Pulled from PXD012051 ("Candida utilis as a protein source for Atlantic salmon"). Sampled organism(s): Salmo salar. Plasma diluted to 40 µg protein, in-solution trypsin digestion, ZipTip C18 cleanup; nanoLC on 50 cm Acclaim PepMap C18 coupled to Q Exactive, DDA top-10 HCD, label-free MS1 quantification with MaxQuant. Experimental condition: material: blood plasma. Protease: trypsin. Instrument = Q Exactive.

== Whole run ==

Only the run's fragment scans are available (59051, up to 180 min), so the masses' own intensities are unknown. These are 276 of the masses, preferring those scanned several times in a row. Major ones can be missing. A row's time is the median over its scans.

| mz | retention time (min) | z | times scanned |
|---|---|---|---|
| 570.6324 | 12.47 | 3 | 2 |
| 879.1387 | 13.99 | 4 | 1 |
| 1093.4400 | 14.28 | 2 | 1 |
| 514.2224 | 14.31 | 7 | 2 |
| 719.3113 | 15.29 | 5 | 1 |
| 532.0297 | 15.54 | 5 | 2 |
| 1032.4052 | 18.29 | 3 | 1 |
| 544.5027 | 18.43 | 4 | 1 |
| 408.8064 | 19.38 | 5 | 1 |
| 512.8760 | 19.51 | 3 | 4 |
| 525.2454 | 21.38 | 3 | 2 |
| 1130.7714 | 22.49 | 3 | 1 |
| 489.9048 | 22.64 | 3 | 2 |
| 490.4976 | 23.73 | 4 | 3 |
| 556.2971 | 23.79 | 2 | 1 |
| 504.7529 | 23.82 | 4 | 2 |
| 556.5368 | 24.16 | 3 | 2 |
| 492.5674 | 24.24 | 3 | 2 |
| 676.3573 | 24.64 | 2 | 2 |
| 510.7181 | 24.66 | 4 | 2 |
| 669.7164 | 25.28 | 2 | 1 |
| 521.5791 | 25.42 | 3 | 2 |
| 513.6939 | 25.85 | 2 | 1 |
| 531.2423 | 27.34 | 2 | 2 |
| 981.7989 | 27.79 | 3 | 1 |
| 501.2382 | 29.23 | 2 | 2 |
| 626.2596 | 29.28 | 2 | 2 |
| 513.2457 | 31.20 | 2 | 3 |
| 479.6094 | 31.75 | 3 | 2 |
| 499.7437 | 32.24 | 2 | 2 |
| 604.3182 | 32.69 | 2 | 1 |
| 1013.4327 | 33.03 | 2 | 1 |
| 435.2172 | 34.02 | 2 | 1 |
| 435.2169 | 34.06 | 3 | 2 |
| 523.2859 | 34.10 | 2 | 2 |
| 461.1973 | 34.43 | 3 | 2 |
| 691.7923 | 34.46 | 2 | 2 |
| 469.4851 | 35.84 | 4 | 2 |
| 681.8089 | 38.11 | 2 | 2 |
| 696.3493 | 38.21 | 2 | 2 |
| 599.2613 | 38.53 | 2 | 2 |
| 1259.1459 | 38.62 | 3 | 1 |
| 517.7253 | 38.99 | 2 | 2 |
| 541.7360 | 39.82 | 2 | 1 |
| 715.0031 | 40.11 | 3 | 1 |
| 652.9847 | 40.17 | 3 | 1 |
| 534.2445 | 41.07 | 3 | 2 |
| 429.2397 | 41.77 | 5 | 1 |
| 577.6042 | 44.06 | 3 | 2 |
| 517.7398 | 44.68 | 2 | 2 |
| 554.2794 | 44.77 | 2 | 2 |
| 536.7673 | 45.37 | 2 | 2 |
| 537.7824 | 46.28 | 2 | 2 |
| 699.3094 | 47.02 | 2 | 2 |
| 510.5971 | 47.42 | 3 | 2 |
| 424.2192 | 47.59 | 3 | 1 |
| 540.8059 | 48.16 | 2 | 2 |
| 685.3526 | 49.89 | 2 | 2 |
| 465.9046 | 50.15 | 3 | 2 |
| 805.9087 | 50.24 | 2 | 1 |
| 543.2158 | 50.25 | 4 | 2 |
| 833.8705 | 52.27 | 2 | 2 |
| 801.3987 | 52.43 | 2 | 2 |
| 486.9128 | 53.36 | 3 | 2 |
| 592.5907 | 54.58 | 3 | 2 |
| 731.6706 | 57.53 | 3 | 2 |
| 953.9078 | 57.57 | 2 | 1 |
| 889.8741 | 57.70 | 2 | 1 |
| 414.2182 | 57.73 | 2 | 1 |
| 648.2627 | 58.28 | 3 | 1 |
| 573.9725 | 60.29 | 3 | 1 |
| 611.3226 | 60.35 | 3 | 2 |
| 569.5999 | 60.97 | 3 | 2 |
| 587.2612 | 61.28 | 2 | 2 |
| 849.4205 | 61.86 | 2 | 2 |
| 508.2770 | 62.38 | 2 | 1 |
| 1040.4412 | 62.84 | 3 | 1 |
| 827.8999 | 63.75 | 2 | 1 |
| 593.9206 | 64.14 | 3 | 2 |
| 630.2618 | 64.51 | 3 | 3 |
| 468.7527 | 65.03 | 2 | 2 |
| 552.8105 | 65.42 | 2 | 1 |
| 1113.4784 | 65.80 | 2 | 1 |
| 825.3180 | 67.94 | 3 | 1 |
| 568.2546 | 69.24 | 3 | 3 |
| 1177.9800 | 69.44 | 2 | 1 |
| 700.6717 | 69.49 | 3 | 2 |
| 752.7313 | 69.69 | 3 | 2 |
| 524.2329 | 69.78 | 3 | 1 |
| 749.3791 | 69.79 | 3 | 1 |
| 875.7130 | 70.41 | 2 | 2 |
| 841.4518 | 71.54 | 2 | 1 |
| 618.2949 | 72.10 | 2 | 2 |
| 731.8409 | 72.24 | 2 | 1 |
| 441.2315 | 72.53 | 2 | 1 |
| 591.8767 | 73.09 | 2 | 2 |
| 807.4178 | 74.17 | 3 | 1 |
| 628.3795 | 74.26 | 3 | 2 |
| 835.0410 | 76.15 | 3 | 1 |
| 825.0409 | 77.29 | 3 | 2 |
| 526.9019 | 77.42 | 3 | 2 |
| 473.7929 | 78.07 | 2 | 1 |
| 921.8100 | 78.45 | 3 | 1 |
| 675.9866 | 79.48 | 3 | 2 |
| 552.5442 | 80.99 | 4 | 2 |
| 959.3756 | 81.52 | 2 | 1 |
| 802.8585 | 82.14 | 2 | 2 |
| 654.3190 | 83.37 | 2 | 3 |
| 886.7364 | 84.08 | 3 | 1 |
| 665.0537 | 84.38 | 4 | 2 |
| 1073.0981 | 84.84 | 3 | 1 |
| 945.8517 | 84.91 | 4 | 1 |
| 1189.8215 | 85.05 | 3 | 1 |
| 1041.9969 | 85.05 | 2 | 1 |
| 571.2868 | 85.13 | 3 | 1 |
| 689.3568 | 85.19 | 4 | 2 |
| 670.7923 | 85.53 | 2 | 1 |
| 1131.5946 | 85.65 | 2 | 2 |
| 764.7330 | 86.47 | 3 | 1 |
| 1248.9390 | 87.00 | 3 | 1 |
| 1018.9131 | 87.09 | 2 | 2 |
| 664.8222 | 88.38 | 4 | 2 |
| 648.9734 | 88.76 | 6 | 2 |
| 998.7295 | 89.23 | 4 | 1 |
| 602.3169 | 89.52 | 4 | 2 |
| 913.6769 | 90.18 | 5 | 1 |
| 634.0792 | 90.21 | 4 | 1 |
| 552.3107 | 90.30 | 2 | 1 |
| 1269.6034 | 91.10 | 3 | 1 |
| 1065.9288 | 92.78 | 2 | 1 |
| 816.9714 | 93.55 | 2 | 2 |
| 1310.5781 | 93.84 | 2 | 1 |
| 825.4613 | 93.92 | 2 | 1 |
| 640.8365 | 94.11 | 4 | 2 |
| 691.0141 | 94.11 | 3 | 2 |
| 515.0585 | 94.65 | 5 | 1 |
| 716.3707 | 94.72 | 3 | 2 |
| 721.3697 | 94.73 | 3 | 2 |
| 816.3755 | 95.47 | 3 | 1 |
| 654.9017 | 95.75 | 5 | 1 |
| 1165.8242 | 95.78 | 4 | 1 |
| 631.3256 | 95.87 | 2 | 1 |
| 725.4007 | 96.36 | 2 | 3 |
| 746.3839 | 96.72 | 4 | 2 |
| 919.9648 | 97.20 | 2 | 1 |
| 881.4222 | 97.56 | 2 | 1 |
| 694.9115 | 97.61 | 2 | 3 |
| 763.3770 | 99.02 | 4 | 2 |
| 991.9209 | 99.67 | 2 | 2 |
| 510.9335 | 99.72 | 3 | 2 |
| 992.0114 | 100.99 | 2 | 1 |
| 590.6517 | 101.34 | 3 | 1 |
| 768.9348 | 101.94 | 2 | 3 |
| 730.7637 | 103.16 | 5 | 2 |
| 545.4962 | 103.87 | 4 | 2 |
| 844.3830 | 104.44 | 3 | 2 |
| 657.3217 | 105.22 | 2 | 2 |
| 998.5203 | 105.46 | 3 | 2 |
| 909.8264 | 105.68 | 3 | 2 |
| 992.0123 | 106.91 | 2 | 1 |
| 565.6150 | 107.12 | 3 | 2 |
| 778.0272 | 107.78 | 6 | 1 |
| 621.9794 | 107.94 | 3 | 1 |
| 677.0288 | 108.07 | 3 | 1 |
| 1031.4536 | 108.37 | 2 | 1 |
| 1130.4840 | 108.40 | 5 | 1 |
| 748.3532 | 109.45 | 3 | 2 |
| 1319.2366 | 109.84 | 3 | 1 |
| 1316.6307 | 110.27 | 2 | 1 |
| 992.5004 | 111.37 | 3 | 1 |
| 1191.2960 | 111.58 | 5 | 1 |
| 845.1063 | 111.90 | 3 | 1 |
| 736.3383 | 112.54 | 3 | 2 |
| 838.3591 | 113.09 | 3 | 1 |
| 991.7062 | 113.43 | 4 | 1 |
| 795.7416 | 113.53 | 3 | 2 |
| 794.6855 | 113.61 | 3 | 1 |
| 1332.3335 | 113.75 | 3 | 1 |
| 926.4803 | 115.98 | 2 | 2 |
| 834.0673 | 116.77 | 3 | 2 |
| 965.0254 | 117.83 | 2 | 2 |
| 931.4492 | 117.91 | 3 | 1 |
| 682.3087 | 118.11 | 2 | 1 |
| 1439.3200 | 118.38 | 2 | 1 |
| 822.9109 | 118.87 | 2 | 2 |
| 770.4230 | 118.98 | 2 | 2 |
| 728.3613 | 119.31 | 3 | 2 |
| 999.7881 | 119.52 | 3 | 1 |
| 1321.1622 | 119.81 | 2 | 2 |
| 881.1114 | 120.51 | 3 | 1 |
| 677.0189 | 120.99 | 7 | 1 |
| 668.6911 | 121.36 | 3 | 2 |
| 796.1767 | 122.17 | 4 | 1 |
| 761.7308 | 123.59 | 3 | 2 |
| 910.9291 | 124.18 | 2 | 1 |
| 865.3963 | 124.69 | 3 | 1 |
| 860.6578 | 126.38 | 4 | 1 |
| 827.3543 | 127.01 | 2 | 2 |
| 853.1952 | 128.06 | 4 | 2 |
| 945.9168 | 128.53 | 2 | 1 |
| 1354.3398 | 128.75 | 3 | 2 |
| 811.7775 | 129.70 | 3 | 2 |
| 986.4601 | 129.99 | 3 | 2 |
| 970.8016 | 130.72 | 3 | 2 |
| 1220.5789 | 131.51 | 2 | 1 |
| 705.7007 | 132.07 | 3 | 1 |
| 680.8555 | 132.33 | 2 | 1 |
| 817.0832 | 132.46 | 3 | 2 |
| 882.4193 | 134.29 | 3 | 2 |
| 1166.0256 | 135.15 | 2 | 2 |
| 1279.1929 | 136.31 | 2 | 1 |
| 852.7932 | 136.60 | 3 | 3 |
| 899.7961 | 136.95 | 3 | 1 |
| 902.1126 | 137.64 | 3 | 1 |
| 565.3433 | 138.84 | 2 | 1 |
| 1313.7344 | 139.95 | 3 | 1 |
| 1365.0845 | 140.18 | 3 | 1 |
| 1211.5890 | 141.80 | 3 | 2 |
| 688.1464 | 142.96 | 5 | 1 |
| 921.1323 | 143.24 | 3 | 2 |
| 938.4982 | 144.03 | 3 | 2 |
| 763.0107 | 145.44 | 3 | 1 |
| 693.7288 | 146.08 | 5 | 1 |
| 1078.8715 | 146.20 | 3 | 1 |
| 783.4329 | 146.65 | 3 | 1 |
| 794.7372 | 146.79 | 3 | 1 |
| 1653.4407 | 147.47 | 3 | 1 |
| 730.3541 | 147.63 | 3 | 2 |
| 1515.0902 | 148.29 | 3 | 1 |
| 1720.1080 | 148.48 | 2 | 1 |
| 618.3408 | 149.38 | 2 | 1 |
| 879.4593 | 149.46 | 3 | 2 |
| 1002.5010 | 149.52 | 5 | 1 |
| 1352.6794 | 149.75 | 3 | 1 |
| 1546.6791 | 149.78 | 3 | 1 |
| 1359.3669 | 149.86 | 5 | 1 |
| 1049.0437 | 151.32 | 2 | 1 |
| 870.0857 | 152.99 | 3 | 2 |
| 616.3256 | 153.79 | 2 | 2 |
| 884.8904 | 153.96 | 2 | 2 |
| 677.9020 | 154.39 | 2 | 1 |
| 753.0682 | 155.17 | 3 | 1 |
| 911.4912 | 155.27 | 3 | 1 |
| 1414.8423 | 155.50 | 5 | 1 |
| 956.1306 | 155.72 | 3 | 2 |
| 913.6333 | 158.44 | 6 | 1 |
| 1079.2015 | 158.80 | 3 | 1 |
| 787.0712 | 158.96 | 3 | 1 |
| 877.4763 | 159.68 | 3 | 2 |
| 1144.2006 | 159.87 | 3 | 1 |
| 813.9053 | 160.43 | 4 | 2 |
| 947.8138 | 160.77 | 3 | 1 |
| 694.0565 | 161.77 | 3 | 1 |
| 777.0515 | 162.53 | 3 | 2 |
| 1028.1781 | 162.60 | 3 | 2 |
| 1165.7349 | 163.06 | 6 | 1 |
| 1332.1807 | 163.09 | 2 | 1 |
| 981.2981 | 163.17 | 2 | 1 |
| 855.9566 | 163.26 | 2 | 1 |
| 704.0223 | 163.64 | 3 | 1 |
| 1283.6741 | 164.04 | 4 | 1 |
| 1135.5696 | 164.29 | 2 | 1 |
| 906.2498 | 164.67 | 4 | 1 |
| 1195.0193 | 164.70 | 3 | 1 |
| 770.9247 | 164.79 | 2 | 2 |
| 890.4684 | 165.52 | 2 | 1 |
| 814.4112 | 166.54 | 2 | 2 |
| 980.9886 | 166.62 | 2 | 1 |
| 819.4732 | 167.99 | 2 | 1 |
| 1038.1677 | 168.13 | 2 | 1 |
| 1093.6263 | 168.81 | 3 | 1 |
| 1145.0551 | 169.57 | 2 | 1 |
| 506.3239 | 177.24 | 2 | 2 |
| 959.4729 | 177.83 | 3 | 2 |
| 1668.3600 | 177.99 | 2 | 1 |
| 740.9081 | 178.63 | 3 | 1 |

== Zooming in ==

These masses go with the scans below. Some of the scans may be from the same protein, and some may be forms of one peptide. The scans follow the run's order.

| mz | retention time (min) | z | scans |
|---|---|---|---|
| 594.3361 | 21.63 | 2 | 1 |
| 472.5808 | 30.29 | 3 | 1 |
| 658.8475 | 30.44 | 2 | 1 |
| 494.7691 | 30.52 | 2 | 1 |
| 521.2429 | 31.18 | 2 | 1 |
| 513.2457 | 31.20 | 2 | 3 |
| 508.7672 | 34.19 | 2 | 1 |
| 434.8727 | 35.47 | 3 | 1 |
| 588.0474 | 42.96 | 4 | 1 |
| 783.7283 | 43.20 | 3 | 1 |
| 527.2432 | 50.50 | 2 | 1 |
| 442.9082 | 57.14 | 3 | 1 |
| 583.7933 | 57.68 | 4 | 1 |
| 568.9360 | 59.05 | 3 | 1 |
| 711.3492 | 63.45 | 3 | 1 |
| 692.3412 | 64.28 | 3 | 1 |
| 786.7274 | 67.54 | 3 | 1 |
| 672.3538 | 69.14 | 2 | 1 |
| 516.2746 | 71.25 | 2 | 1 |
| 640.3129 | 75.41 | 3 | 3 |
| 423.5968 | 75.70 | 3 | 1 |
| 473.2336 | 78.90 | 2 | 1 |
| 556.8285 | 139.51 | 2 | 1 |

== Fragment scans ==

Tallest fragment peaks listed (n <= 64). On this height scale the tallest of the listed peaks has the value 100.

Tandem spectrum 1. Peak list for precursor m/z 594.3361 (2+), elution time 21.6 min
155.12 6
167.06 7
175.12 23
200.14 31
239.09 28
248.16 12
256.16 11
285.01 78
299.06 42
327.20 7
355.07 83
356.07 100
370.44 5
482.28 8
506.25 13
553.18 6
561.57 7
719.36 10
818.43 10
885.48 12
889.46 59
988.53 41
Assignment: AKVAVNVEETK, 99%
Source protein: Apolipoprotein A-I isoform X1 (LOC100136573, A0A1S3NQ06)
Peak identities: 200.14 = b_2, 248.16 = y_2, 506.25 = y_4, 719.36 = y_6, 818.43 = y_7, 889.46 = y_8, 988.53 = y_9

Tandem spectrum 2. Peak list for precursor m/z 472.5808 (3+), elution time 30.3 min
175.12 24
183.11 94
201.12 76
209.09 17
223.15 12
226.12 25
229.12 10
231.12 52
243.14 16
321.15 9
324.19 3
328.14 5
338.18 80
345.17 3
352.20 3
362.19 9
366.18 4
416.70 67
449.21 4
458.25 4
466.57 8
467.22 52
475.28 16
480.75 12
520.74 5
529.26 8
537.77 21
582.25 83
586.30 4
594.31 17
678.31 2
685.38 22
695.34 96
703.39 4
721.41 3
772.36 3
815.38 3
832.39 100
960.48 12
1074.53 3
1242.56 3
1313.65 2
Assignment: EVLNKHIDEYR, 99%
Source protein: Apolipoprotein A-I isoform X1 (LOC100136573, A0A1S3NQ06)
Peak identities: 175.12 = y_1, 201.12 = a_2, 229.12 = b_2, 243.14 = internal NK, 321.15 = y_2-NH3, 324.19 = b_3-H2O, 338.18 = y_2, 366.18 = internal HID, 416.70 = y_6++, 449.21 = y_3-H2O, 466.57 = p-H2O+++, 467.22 = y_3, 480.75 = y_7++, 529.26 = y_8-NH3++, 537.77 = y_8++, 582.25 = y_4, 594.31 = y_9++, 678.31 = y_5-NH3, 695.34 = y_5, 703.39 = b_6-H2O, 832.39 = y_6, 960.48 = y_7, 1074.53 = y_8

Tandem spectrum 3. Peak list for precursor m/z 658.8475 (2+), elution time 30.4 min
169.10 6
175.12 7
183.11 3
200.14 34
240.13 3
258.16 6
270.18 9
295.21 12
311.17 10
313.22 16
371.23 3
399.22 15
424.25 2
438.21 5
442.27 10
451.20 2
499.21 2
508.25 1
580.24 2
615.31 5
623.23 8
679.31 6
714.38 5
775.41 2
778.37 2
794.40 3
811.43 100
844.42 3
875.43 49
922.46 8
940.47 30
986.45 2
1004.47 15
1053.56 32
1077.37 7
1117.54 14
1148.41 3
Assignment: AKIEPVVEEM(ox)R, 99%
Source protein: Apolipoprotein A-I isoform X1 (LOC100136573, A0A1S3NQ06)
Peak identities: 175.12 = y_1, 183.11 = b_2-NH3, 200.14 = b_2, 258.16 = y_2-CH4SO, 295.21 = b_3-H2O, 313.22 = b_3, 371.23 = internal KIE, 424.25 = b_4-H2O, 438.21 = y_7++, 442.27 = b_4, 451.20 = y_3, 580.24 = y_4, 615.31 = y_5-CH4SO, 679.31 = y_5, 714.38 = y_6-CH4SO, 778.37 = y_6, 811.43 = y_7-CH4SO, 875.43 = y_7, 940.47 = y_8-CH4SO, 986.45 = y_8-H2O, 1004.47 = y_8, 1053.56 = y_9-CH4SO, 1117.54 = y_9

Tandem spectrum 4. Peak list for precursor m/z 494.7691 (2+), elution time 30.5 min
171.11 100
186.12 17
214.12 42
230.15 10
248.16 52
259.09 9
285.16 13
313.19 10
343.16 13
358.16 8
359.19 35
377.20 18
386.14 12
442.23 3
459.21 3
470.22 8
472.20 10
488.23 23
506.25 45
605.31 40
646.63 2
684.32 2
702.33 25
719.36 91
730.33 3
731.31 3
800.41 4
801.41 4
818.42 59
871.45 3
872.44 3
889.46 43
Relative to scan 1, the neutral mass is about 199.13 Da lighter. The peaks in common include that scan's y_2, y_4, y_6, y_7 and y_8.
Assignment: VAVNVEETK, 99%
Source protein: Apolipoprotein A-I isoform X1 (LOC100136573, A0A1S3NQ06)
Peak identities: 171.11 = b_2, 186.12 = internal VN-CO, 214.12 = internal VN, 230.15 = y_2-H2O, 248.16 = y_2, 259.09 = internal EE, 285.16 = internal AVN, 313.19 = internal VNV, 343.16 = internal NVE, 358.16 = internal VEE, 359.19 = y_3-H2O, 377.20 = y_3, 442.23 = internal VNVE, 459.21 = internal VEET, 472.20 = internal NVEE, 488.23 = y_4-H2O, 506.25 = y_4, 605.31 = y_5, 702.33 = y_6-NH3, 719.36 = y_6, 800.41 = y_7-H2O, 818.42 = y_7, 871.45 = y_8-H2O, 872.44 = y_8-NH3, 889.46 = y_8

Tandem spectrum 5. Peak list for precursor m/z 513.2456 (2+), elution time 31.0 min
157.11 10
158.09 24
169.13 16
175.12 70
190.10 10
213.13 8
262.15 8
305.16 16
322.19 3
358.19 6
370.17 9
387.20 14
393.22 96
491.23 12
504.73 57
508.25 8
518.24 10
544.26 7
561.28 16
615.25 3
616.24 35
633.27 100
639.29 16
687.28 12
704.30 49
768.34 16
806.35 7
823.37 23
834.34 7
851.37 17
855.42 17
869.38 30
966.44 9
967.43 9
Assignment: RTEMDAFR, 99%
Source protein: Apolipoprotein A-I isoform X1 (LOC100136573, A0A1S3NQ06)
Peak identities: 157.11 = y_1-H2O, 158.09 = y_1-NH3, 175.12 = y_1, 305.16 = y_2-NH3, 322.19 = y_2, 370.17 = b_3-NH3, 387.20 = b_3, 393.22 = y_3, 491.23 = y_4-NH3, 504.73 = p-NH3++, 508.25 = y_4, 518.24 = b_4, 615.25 = b_5-H2O, 616.24 = b_5-NH3, 633.27 = b_5, 639.29 = y_5, 687.28 = b_6-NH3, 704.30 = b_6, 768.34 = y_6, 823.37 = a_7, 834.34 = b_7-NH3, 851.37 = b_7, 869.38 = y_7

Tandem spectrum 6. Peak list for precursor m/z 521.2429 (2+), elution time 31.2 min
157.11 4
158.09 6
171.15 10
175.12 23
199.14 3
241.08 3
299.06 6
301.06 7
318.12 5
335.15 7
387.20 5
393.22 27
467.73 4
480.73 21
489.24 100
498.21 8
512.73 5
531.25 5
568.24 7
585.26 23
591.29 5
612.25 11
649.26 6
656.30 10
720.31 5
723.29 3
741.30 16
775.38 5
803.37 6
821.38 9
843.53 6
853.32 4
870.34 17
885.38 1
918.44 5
Compared with scan 5, this peptide measures about 15.99 Da heavier. Recurring here: scan 5's b_3, y_1 and y_3. Shifted by that mass: scan 5's b_5 to 649.26, y_7 to 885.38.
Assignment: RTEM(ox)DAFR, 99%
Source protein: Apolipoprotein A-I isoform X1 (LOC100136573, A0A1S3NQ06)
Peak identities: 157.11 = y_1-H2O, 158.09 = y_1-NH3, 175.12 = y_1, 387.20 = b_3, 393.22 = y_3, 489.24 = p-CH4SO++, 512.73 = p-NH3++, 585.26 = b_5-CH4SO, 591.29 = y_5-CH4SO, 649.26 = b_5, 656.30 = b_6-CH4SO, 803.37 = b_7-CH4SO, 821.38 = y_7-CH4SO, 885.38 = y_7
Likely interfering peptide: GLEENYC(cam)R, 2+, precursor 520.73. Ions: 335.15 = y_2, 498.21 = y_3, 612.25 = y_4, 741.30 = y_5, 870.34 = y_6

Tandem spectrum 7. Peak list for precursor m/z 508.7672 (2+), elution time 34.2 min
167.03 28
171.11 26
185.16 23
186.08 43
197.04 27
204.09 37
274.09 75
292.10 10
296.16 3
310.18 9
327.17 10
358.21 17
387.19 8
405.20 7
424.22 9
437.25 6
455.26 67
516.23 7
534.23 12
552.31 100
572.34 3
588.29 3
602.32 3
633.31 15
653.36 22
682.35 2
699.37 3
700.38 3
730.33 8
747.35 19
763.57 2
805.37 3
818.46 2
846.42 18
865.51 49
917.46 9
Relative to scan 4, the neutral mass is about 28.00 Da heavier. The peaks in common include scan 4's b_2. Shifted by that mass: scan 4's y_3 to 405.20, y_4 to 534.23, y_5 to 633.31, y_6 to 747.35, y_7 to 846.42.
Assignment: VAVNVEET(fo)K, 85%
Source protein: Apolipoprotein A-I isoform X1 (LOC100136573, A0A1S3NQ06)
Peak identities: 171.11 = b_2, 387.19 = y_3-H2O, 405.20 = y_3, 516.23 = y_4-H2O, 534.23 = y_4, 633.31 = y_5, 730.33 = y_6-NH3, 747.35 = y_6, 846.42 = y_7, 917.46 = y_8

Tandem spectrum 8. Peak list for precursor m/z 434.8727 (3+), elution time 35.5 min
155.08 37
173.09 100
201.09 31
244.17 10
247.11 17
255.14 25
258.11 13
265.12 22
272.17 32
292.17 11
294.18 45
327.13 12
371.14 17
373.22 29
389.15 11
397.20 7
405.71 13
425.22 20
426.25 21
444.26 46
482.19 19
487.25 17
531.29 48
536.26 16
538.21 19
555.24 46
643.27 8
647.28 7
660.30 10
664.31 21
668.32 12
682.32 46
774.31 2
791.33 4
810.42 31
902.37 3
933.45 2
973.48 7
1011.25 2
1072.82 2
Assignment: AEEYKEQMFK, 99%
Source protein: Apolipoprotein A-I isoform X1 (LOC100136573, A0A1S3NQ06)
Peak identities: 173.09 = a_2, 201.09 = b_2, 258.11 = internal EQ, 292.17 = internal YK, 294.18 = y_2, 371.14 = internal EQM-H2O, 389.15 = internal EQM, 397.20 = y_6-NH3++, 405.71 = y_6++, 425.22 = y_3, 487.25 = y_7++, 536.26 = y_4-NH3, 664.31 = y_5-H2O, 682.32 = y_5, 810.42 = y_6, 973.48 = y_7

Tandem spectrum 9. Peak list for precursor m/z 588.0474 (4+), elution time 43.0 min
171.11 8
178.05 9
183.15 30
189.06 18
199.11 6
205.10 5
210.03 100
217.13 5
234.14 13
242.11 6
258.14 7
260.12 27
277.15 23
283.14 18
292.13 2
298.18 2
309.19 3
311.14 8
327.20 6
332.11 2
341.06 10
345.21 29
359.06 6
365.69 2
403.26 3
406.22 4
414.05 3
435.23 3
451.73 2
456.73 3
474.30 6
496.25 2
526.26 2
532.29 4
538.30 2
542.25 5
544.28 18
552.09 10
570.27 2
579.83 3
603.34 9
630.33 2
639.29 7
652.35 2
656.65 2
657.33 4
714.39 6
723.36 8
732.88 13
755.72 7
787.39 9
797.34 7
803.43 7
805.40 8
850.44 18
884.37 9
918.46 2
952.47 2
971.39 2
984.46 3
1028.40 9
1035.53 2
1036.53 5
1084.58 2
Assignment: VAPLSEDFKGQM(ox)GPAAEEAKQK with an M+2 precursor, 55%
Source protein: Apolipoprotein A-I isoform X1 (LOC100136573, A0A1S3NQ06), if the peptide is right
Peak identities: 171.11 = b_2, 258.14 = y_2-NH3, 403.26 = y_3, 474.30 = y_4, 603.34 = y_5, 714.39 = y_6-H2O, 803.43 = y_7

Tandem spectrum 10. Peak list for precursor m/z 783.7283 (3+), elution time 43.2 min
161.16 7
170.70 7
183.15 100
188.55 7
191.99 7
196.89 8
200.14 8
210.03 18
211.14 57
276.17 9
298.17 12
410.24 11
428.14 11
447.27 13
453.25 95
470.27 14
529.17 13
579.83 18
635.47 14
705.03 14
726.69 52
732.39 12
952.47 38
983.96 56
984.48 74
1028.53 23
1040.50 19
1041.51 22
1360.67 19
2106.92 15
Assignment: VAPLSEDFKGQM(ox)GPAAEEAKQK with an M+2 precursor, 60%
Source protein: Apolipoprotein A-I isoform X1 (LOC100136573, A0A1S3NQ06), if the peptide is right
Peak identities: 732.39 = y_6, 983.96 = y_18++, 1028.53 = y_10, 1040.50 = y_19++, 1360.67 = y_13

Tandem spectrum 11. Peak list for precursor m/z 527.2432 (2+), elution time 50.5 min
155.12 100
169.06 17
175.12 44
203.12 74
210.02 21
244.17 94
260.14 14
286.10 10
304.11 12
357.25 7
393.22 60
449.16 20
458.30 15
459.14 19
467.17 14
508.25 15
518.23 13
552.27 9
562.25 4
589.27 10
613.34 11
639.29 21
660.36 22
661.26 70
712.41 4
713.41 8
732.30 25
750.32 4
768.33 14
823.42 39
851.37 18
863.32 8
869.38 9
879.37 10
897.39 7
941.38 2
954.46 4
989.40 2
Against scan 5, the neutral mass is about 28.00 Da heavier. Shared peaks include that scan's y_1, y_3, y_4, y_5, y_6 and y_7. Moved by the same mass: scan 5's b_5 to 661.26, b_6 to 732.30, b_7 to 879.37.
Assignment: (fo)-RTEMDAFR, 80%
Source protein: Apolipoprotein A-I isoform X1 (LOC100136573, A0A1S3NQ06), if the peptide is right
Peak identities: 175.12 = y_1, 393.22 = y_3, 508.25 = y_4, 518.23 = p-H2O++, 639.29 = y_5, 661.26 = b_5, 732.30 = b_6, 750.32 = y_6-H2O, 768.33 = y_6, 851.37 = y_7-H2O, 869.38 = y_7, 879.37 = b_7

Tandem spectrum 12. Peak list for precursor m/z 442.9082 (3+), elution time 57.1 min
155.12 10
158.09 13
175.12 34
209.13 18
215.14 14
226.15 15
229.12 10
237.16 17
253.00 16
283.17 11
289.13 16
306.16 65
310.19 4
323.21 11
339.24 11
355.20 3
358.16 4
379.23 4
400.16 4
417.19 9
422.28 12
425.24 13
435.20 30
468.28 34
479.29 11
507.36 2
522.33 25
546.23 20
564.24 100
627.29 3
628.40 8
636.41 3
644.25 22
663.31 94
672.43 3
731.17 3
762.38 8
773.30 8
Assignment: (+26)-AKIEPVVEEMR, 85%
Source protein: Apolipoprotein A-I isoform X1 (LOC100136573, A0A1S3NQ06)
Peak identities: 158.09 = y_1-NH3, 175.12 = y_1, 209.13 = b_2-NH3, 226.15 = b_2, 229.12 = internal VE, 283.17 = b_5++, 289.13 = y_2-NH3, 306.16 = y_2, 339.24 = b_3, 358.16 = internal VEE, 417.19 = y_3-H2O, 425.24 = internal EPVV, 435.20 = y_3, 468.28 = b_4, 546.23 = y_4-H2O, 564.24 = y_4, 663.31 = y_5, 762.38 = y_6

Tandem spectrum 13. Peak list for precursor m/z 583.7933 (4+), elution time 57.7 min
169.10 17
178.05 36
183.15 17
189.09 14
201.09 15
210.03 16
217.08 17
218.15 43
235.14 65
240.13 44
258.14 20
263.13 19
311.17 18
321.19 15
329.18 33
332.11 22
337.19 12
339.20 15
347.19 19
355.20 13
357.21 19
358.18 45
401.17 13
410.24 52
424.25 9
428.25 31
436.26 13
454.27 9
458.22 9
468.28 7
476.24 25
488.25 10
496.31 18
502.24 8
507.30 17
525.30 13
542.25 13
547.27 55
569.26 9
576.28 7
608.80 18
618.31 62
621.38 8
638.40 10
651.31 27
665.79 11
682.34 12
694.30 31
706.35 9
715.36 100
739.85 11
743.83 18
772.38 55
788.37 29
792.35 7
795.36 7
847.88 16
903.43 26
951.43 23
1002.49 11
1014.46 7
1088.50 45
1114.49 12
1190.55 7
Assignment: EKVAPLSEDFKGQMGPAAEEAK, 99%
Source protein: Apolipoprotein A-I isoform X1 (LOC100136573, A0A1S3NQ06)
Peak identities: 169.10 = internal AP, 189.09 = internal SE-CO, 201.09 = internal AE, 217.08 = internal SE, 218.15 = y_2, 240.13 = b_2-H2O, 258.14 = b_2, 329.18 = y_3-H2O, 332.11 = internal SED, 339.20 = b_3-H2O, 347.19 = y_3, 357.21 = b_3, 358.18 = y_7++, 401.17 = internal AAEE, 410.24 = b_4-H2O, 428.25 = b_4, 458.22 = y_4-H2O, 476.24 = y_4, 507.30 = b_5-H2O, 525.30 = b_5, 542.25 = internal PLSED, 547.27 = y_5, 569.26 = internal PAAEEA, 608.80 = y_12++, 618.31 = y_6, 682.34 = y_13++, 715.36 = y_7, 739.85 = y_14++, 772.38 = y_8, 795.36 = y_15-H2O++, 847.88 = y_16++, 903.43 = y_9, 1014.46 = y_10-NH3, 1088.50 = y_11
Likely interfering peptide: VYVGSEYYHYESPR, 3+, precursor 583.60. Ions: 488.25 = y_4, 651.31 = y_5, 788.37 = y_6, 951.43 = y_7, 1114.49 = y_8

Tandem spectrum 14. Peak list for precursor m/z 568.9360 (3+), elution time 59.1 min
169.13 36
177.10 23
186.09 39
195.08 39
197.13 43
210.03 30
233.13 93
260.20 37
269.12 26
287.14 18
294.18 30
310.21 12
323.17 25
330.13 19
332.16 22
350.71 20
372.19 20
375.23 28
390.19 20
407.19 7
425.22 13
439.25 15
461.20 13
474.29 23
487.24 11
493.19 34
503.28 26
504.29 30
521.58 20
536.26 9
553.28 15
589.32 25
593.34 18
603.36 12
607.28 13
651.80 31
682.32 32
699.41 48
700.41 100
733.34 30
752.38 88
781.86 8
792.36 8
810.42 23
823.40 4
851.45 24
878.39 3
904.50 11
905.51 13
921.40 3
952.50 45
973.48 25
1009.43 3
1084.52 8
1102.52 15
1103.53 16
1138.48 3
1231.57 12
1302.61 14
Relative to scan 8, this peptide measures about 402.19 Da heavier. The peaks in common include scan 8's y_2, y_3, y_5, y_6, y_7 and y_7++.
Assignment: AAPYAEEYKEQMFK, 99%
Source protein: Apolipoprotein A-I isoform X1 (LOC100136573, A0A1S3NQ06)
Peak identities: 294.18 = y_2, 330.13 = internal AEE, 332.16 = internal APY, 425.22 = y_3, 461.20 = internal PYAE, 487.24 = y_7++, 493.19 = internal YAEE, 521.58 = y_12+++, 536.26 = y_4-NH3, 553.28 = y_4, 607.28 = y_9-H2O++, 651.80 = y_10++, 682.32 = y_5, 733.34 = y_11++, 781.86 = y_12++, 810.42 = y_6, 973.48 = y_7, 1084.52 = y_8-H2O, 1102.52 = y_8, 1231.57 = y_9, 1302.61 = y_10

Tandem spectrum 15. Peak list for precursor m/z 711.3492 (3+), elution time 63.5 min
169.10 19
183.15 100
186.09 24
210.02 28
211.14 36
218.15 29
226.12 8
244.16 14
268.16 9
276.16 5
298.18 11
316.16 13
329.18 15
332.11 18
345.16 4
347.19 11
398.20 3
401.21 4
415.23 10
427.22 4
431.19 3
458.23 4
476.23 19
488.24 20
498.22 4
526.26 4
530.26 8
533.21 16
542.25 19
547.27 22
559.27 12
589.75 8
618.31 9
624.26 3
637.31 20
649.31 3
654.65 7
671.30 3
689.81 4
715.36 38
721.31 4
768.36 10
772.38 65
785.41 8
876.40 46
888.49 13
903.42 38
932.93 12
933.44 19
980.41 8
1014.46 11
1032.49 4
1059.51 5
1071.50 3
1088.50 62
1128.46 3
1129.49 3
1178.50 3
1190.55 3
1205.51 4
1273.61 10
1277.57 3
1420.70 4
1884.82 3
Relative to scan 13, the neutral mass is about 200.12 Da lighter. Recurring here: scan 13's y_3, y_4, y_5, y_6, y_7, y_8, y_9 and y_11.
Assignment: VAPLSEDFK(cam)GQMGPAAEEAK, 75%
Source protein: Apolipoprotein A-I isoform X1 (LOC100136573, A0A1S3NQ06), if the peptide is right
Peak identities: 169.10 = internal AP, 183.15 = internal PL-CO, 186.09 = internal GQ, 211.14 = internal PL, 218.15 = y_2, 226.12 = internal GPA, 268.16 = b_3, 298.18 = internal PLS, 329.18 = y_3-H2O, 332.11 = internal SED, 347.19 = y_3, 427.22 = internal PLSE, 458.23 = y_4-H2O, 476.23 = y_4, 498.22 = internal PAAEE, 542.25 = internal PLSED, 547.27 = y_5, 618.31 = y_6, 637.31 = y_12++, 654.65 = y_18+++, 715.36 = y_7, 768.36 = y_14++, 772.38 = y_8, 876.40 = y_16++, 903.42 = y_9, 932.93 = y_17++, 933.44 = y_17++ 13C, 1014.46 = y_10-NH3, 1088.50 = y_11, 1273.61 = y_12, 1420.70 = y_13

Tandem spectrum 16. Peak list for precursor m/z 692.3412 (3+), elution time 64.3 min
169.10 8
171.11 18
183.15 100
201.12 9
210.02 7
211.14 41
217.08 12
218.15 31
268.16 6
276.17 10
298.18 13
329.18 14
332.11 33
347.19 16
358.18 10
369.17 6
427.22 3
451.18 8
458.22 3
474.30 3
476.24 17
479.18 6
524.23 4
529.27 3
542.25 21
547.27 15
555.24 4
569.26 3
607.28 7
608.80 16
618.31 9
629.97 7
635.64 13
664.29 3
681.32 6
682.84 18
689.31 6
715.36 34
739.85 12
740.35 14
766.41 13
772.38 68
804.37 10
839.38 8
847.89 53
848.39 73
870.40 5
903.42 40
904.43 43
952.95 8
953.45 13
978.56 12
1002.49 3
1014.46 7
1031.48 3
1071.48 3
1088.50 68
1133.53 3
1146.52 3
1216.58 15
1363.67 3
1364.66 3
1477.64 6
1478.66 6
Compared with scan 13, this peptide measures about 257.14 Da lighter. Shared peaks include that scan's y_7, y_7++, y_8, y_9, y_11, y_12++, y_14++ and y_16++. Shifted by that mass: scan 13's b_4 to 171.11 (b_2 here), b_5 to 268.16 (b_3 here).
Assignment: VAPLSEDFKGQMGPAAEEAK, 99%
Source protein: Apolipoprotein A-I isoform X1 (LOC100136573, A0A1S3NQ06)
Peak identities: 169.10 = internal AP, 171.11 = b_2, 183.15 = internal PL-CO, 201.12 = y_2-NH3, 211.14 = internal PL, 217.08 = internal SE, 218.15 = y_2, 268.16 = b_3, 276.17 = internal FK, 298.18 = internal PLS, 329.18 = y_3-H2O, 332.11 = internal SED, 347.19 = y_3, 358.18 = y_7++, 369.17 = internal PAAE, 427.22 = internal PLSE, 458.22 = y_4-H2O, 476.24 = y_4, 479.18 = internal SEDF, 542.25 = internal PLSED, 547.27 = y_5, 569.26 = internal PAAEEA, 608.80 = y_12++, 618.31 = y_6, 635.64 = y_18+++, 689.31 = internal PLSEDF, 715.36 = y_7, 739.85 = y_14++, 740.35 = y_14++ 13C, 772.38 = y_8, 804.37 = y_15++, 847.89 = y_16++, 848.39 = y_16++ 13C, 903.42 = y_9, 904.43 = y_17++, 952.95 = y_18++, 953.45 = y_18++ 13C, 1014.46 = y_10-NH3, 1031.48 = y_10, 1071.48 = y_11-NH3, 1088.50 = y_11, 1363.67 = y_13

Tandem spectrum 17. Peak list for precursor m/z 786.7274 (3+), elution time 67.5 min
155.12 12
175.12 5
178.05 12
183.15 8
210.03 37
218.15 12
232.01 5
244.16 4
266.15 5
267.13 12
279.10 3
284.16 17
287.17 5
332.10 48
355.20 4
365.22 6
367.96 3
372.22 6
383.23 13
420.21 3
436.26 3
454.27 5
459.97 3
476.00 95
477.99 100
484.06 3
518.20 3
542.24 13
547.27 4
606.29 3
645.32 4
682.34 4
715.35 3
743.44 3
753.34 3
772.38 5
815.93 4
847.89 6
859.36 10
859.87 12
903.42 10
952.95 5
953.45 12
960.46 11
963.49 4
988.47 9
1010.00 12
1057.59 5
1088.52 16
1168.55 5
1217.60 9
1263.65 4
Relative to scan 13, this peptide measures about 26.02 Da heavier. Recurring here: that scan's y_2, y_5, y_7, y_8, y_9, y_11, y_13++ and y_16++. Moved by the same mass: that scan's b_2 to 284.16, b_3 to 383.23, b_4 to 454.27.
Assignment: (+26)-EKVAPLSEDFKGQMGPAAEEAK, 75%
Source protein: Apolipoprotein A-I isoform X1 (LOC100136573, A0A1S3NQ06), if the peptide is right
Peak identities: 218.15 = y_2, 266.15 = b_2-H2O, 267.13 = b_2-NH3, 284.16 = b_2, 365.22 = b_3-H2O, 383.23 = b_3, 436.26 = b_4-H2O, 454.27 = b_4, 542.24 = internal PLSED, 547.27 = y_5, 682.34 = y_13++, 715.35 = y_7, 772.38 = y_8, 847.89 = y_16++, 903.42 = y_9, 952.95 = y_18++, 988.47 = y_19++, 1088.52 = y_11

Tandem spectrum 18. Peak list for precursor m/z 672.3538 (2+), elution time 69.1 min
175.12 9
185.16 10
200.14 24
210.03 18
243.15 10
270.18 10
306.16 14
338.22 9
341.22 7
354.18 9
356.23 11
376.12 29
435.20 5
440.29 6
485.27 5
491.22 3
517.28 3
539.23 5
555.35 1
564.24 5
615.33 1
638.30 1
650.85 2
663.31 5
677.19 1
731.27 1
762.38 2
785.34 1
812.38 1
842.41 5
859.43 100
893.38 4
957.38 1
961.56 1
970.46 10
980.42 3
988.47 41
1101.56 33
Relative to scan 12, this peptide measures about 16.99 Da heavier. The peaks in common include that scan's y_1, y_2, y_3, y_4, y_5 and y_6. Shifted by that mass: scan 12's b_2 to 243.15, b_3 to 356.23, b_4 to 485.27.
Assignment: (carb)-AKIEPVVEEMR, 90%
Source protein: Apolipoprotein A-I isoform X1 (LOC100136573, A0A1S3NQ06)
Peak identities: 175.12 = y_1, 243.15 = b_2, 306.16 = y_2, 338.22 = b_3-H2O, 356.23 = b_3, 435.20 = y_3, 485.27 = b_4, 564.24 = y_4, 615.33 = y_10++, 663.31 = y_5, 762.38 = y_6, 842.41 = y_7-NH3, 859.43 = y_7, 970.46 = y_8-H2O, 988.47 = y_8, 1101.56 = y_9

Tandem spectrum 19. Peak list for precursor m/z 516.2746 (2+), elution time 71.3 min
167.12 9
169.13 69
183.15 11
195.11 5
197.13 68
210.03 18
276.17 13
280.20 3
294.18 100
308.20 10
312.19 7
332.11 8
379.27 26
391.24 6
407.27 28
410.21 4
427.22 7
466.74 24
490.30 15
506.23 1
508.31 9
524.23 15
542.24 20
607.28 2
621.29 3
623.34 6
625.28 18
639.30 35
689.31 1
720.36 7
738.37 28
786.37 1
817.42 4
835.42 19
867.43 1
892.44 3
Assignment: (+26)-VAPLSEDFK, 85%
Source protein: Apolipoprotein A-I isoform X1 (LOC100136573, A0A1S3NQ06)
Peak identities: 169.13 = a_2, 197.13 = b_2, 276.17 = b_3-H2O, 294.18 = b_3, 332.11 = internal SED, 379.27 = a_4, 407.27 = b_4, 427.22 = internal PLSE, 542.24 = internal PLSED, 607.28 = y_5-H2O, 623.34 = b_6, 625.28 = y_5, 689.31 = internal PLSEDF, 720.36 = b_7-H2O, 738.37 = b_7, 835.42 = y_7, 867.43 = b_8-H2O

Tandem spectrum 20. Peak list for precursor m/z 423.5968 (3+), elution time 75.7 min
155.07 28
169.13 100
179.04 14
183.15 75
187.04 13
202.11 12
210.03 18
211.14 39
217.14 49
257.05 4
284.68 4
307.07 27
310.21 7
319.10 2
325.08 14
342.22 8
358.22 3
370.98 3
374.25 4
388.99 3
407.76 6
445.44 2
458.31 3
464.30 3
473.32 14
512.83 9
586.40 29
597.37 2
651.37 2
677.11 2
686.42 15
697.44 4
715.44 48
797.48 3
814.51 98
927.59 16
Assignment: LMPIVEIVRAK, 99%
Source protein: Apolipoprotein A-I isoform X1 (LOC100136573, A0A1S3NQ06)
Peak identities: 183.15 = internal PI-CO, 211.14 = internal PI, 217.14 = a_2, 310.21 = internal PIV, 342.22 = y_9+++, 358.22 = y_6++, 374.25 = y_3, 407.76 = y_7++, 464.30 = y_8++, 473.32 = y_4, 512.83 = y_9++, 586.40 = y_5, 697.44 = y_6-H2O, 715.44 = y_6, 797.48 = y_7-NH3, 814.51 = y_7, 927.59 = y_8

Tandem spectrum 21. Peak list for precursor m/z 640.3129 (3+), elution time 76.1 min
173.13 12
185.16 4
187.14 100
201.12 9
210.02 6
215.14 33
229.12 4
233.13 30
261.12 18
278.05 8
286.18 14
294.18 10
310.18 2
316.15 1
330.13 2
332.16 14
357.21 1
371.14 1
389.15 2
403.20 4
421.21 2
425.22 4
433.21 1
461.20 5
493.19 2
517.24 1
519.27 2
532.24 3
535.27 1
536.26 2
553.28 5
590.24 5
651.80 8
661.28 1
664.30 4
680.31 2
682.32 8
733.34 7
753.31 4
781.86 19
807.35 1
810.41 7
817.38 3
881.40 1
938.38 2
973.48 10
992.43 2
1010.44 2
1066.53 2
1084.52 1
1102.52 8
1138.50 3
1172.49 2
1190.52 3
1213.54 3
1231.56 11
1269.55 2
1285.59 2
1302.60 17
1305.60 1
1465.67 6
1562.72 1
Compared with scan 14, the neutral mass is about 214.13 Da heavier. Recurring here: that scan's y_6, y_7, y_8, y_9, y_10, y_10++, y_11++ and y_12++.
Assignment: TLAAPYAEEYKEQMFK, 99%
Source protein: Apolipoprotein A-I isoform X1 (LOC100136573, A0A1S3NQ06)
Peak identities: 187.14 = a_2, 215.14 = b_2, 233.13 = internal PY-CO, 261.12 = internal PY, 286.18 = b_3, 294.18 = y_2, 330.13 = internal AEE, 332.16 = internal APY, 357.21 = b_4, 371.14 = internal EQM-H2O, 389.15 = internal EQM, 403.20 = internal AAPY, 421.21 = internal EYK, 425.22 = y_3, 461.20 = internal PYAE, 493.19 = internal YAEE, 517.24 = internal KEQM, 535.27 = y_4-H2O, 536.26 = y_4-NH3, 553.28 = y_4, 590.24 = internal PYAEE, 651.80 = y_10++, 664.30 = y_5-H2O, 682.32 = y_5, 733.34 = y_11++, 753.31 = internal PYAEEY, 781.86 = y_12++, 810.41 = y_6, 817.38 = y_13++, 973.48 = y_7, 1084.52 = y_8-H2O, 1102.52 = y_8, 1213.54 = y_9-H2O, 1231.56 = y_9, 1302.60 = y_10, 1465.67 = y_11, 1562.72 = y_12

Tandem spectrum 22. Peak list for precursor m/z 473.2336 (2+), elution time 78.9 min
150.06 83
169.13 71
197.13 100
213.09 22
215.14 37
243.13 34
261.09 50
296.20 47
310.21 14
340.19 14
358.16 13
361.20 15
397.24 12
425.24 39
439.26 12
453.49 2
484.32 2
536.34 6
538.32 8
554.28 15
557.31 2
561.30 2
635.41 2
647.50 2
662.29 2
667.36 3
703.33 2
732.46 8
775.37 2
Assignment: IEPVVEEM, 99%
Source protein: Apolipoprotein A-I isoform X1 (LOC100136573, A0A1S3NQ06)
Peak identities: 150.06 = y_1, 215.14 = a_2, 243.13 = b_2, 261.09 = y_2-H2O, 296.20 = internal PVV, 340.19 = b_3, 358.16 = internal VEE, 425.24 = internal EPVV, 439.26 = b_4, 538.32 = b_5, 554.28 = internal PVVEE, 667.36 = b_6, 703.33 = y_6

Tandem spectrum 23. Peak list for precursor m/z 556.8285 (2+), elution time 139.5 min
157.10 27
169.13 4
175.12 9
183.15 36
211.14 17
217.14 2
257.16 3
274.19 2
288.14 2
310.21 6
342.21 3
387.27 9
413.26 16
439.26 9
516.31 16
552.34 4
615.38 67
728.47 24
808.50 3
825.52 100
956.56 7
Assignment: (carb)-LMPIVEIVR, 90%
Source protein: Apolipoprotein A-I isoform X1 (LOC100136573, A0A1S3NQ06)
Peak identities: 157.10 = b_1, 175.12 = y_1, 183.15 = internal PI-CO, 211.14 = internal PI, 257.16 = y_2-NH3, 274.19 = y_2, 288.14 = b_2, 310.21 = internal PIV, 387.27 = y_3, 413.26 = y_7++, 439.26 = internal PIVE, 516.31 = y_4, 552.34 = internal PIVEI, 615.38 = y_5, 728.47 = y_6, 825.52 = y_7, 956.56 = y_8

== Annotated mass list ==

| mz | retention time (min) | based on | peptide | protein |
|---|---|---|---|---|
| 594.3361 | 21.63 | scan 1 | AKVAVNVEETK | Apolipoprotein A-I isoform X1 (A0A1S3NQ06) |
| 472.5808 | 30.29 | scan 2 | EVLNKHIDEYR | Apolipoprotein A-I isoform X1 (A0A1S3NQ06) |
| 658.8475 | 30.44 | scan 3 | AKIEPVVEEM(ox)R | Apolipoprotein A-I isoform X1 (A0A1S3NQ06) |
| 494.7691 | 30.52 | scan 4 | VAVNVEETK | Apolipoprotein A-I isoform X1 (A0A1S3NQ06) |
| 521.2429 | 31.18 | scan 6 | RTEM(ox)DAFR | Apolipoprotein A-I isoform X1 (A0A1S3NQ06) |
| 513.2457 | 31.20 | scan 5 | RTEMDAFR | Apolipoprotein A-I isoform X1 (A0A1S3NQ06) |
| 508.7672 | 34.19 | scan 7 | VAVNVEET(fo)K | Apolipoprotein A-I isoform X1 (A0A1S3NQ06) |
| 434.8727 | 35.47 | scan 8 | AEEYKEQMFK | Apolipoprotein A-I isoform X1 (A0A1S3NQ06) |
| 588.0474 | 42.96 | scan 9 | VAPLSEDFKGQM(ox)GPAAEEAKQK with an M+2 precursor (uncertain) | Apolipoprotein A-I isoform X1 (A0A1S3NQ06), if the peptide is right |
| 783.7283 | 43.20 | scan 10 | VAPLSEDFKGQM(ox)GPAAEEAKQK with an M+2 precursor (uncertain) | Apolipoprotein A-I isoform X1 (A0A1S3NQ06), if the peptide is right |
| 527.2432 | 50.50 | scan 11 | (fo)-RTEMDAFR (uncertain) | Apolipoprotein A-I isoform X1 (A0A1S3NQ06), if the peptide is right |
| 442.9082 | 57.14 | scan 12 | (+26)-AKIEPVVEEMR | Apolipoprotein A-I isoform X1 (A0A1S3NQ06) |
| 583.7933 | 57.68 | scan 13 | EKVAPLSEDFKGQMGPAAEEAK | Apolipoprotein A-I isoform X1 (A0A1S3NQ06) |
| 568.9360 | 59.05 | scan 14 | AAPYAEEYKEQMFK | Apolipoprotein A-I isoform X1 (A0A1S3NQ06) |
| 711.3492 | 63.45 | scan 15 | VAPLSEDFK(cam)GQMGPAAEEAK (uncertain) | Apolipoprotein A-I isoform X1 (A0A1S3NQ06), if the peptide is right |
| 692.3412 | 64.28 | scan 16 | VAPLSEDFKGQMGPAAEEAK | Apolipoprotein A-I isoform X1 (A0A1S3NQ06) |
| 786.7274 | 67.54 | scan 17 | (+26)-EKVAPLSEDFKGQMGPAAEEAK (uncertain) | Apolipoprotein A-I isoform X1 (A0A1S3NQ06), if the peptide is right |
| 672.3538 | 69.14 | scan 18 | (carb)-AKIEPVVEEMR | Apolipoprotein A-I isoform X1 (A0A1S3NQ06) |
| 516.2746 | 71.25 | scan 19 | (+26)-VAPLSEDFK | Apolipoprotein A-I isoform X1 (A0A1S3NQ06) |
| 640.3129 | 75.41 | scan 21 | TLAAPYAEEYKEQMFK | Apolipoprotein A-I isoform X1 (A0A1S3NQ06) |
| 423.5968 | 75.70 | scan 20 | LMPIVEIVRAK | Apolipoprotein A-I isoform X1 (A0A1S3NQ06) |
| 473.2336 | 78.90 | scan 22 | IEPVVEEM | Apolipoprotein A-I isoform X1 (A0A1S3NQ06) |
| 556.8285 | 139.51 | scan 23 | (carb)-LMPIVEIVR | Apolipoprotein A-I isoform X1 (A0A1S3NQ06) |

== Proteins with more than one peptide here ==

- Scans 1, 2, 3, 4, 5, 6, 7, 8, 12, 13, 14, 16, 18, 19, 20, 21, 22 and 23: 14 peptides of Apolipoprotein A-I isoform X1 (LOC100136573, A0A1S3NQ06). These scans cover residues 126-136, 151-180, 183-193, 203-218 and 225-246 of its 262 residues. Scans 9, 10, 11, 15 and 17 may belong here too.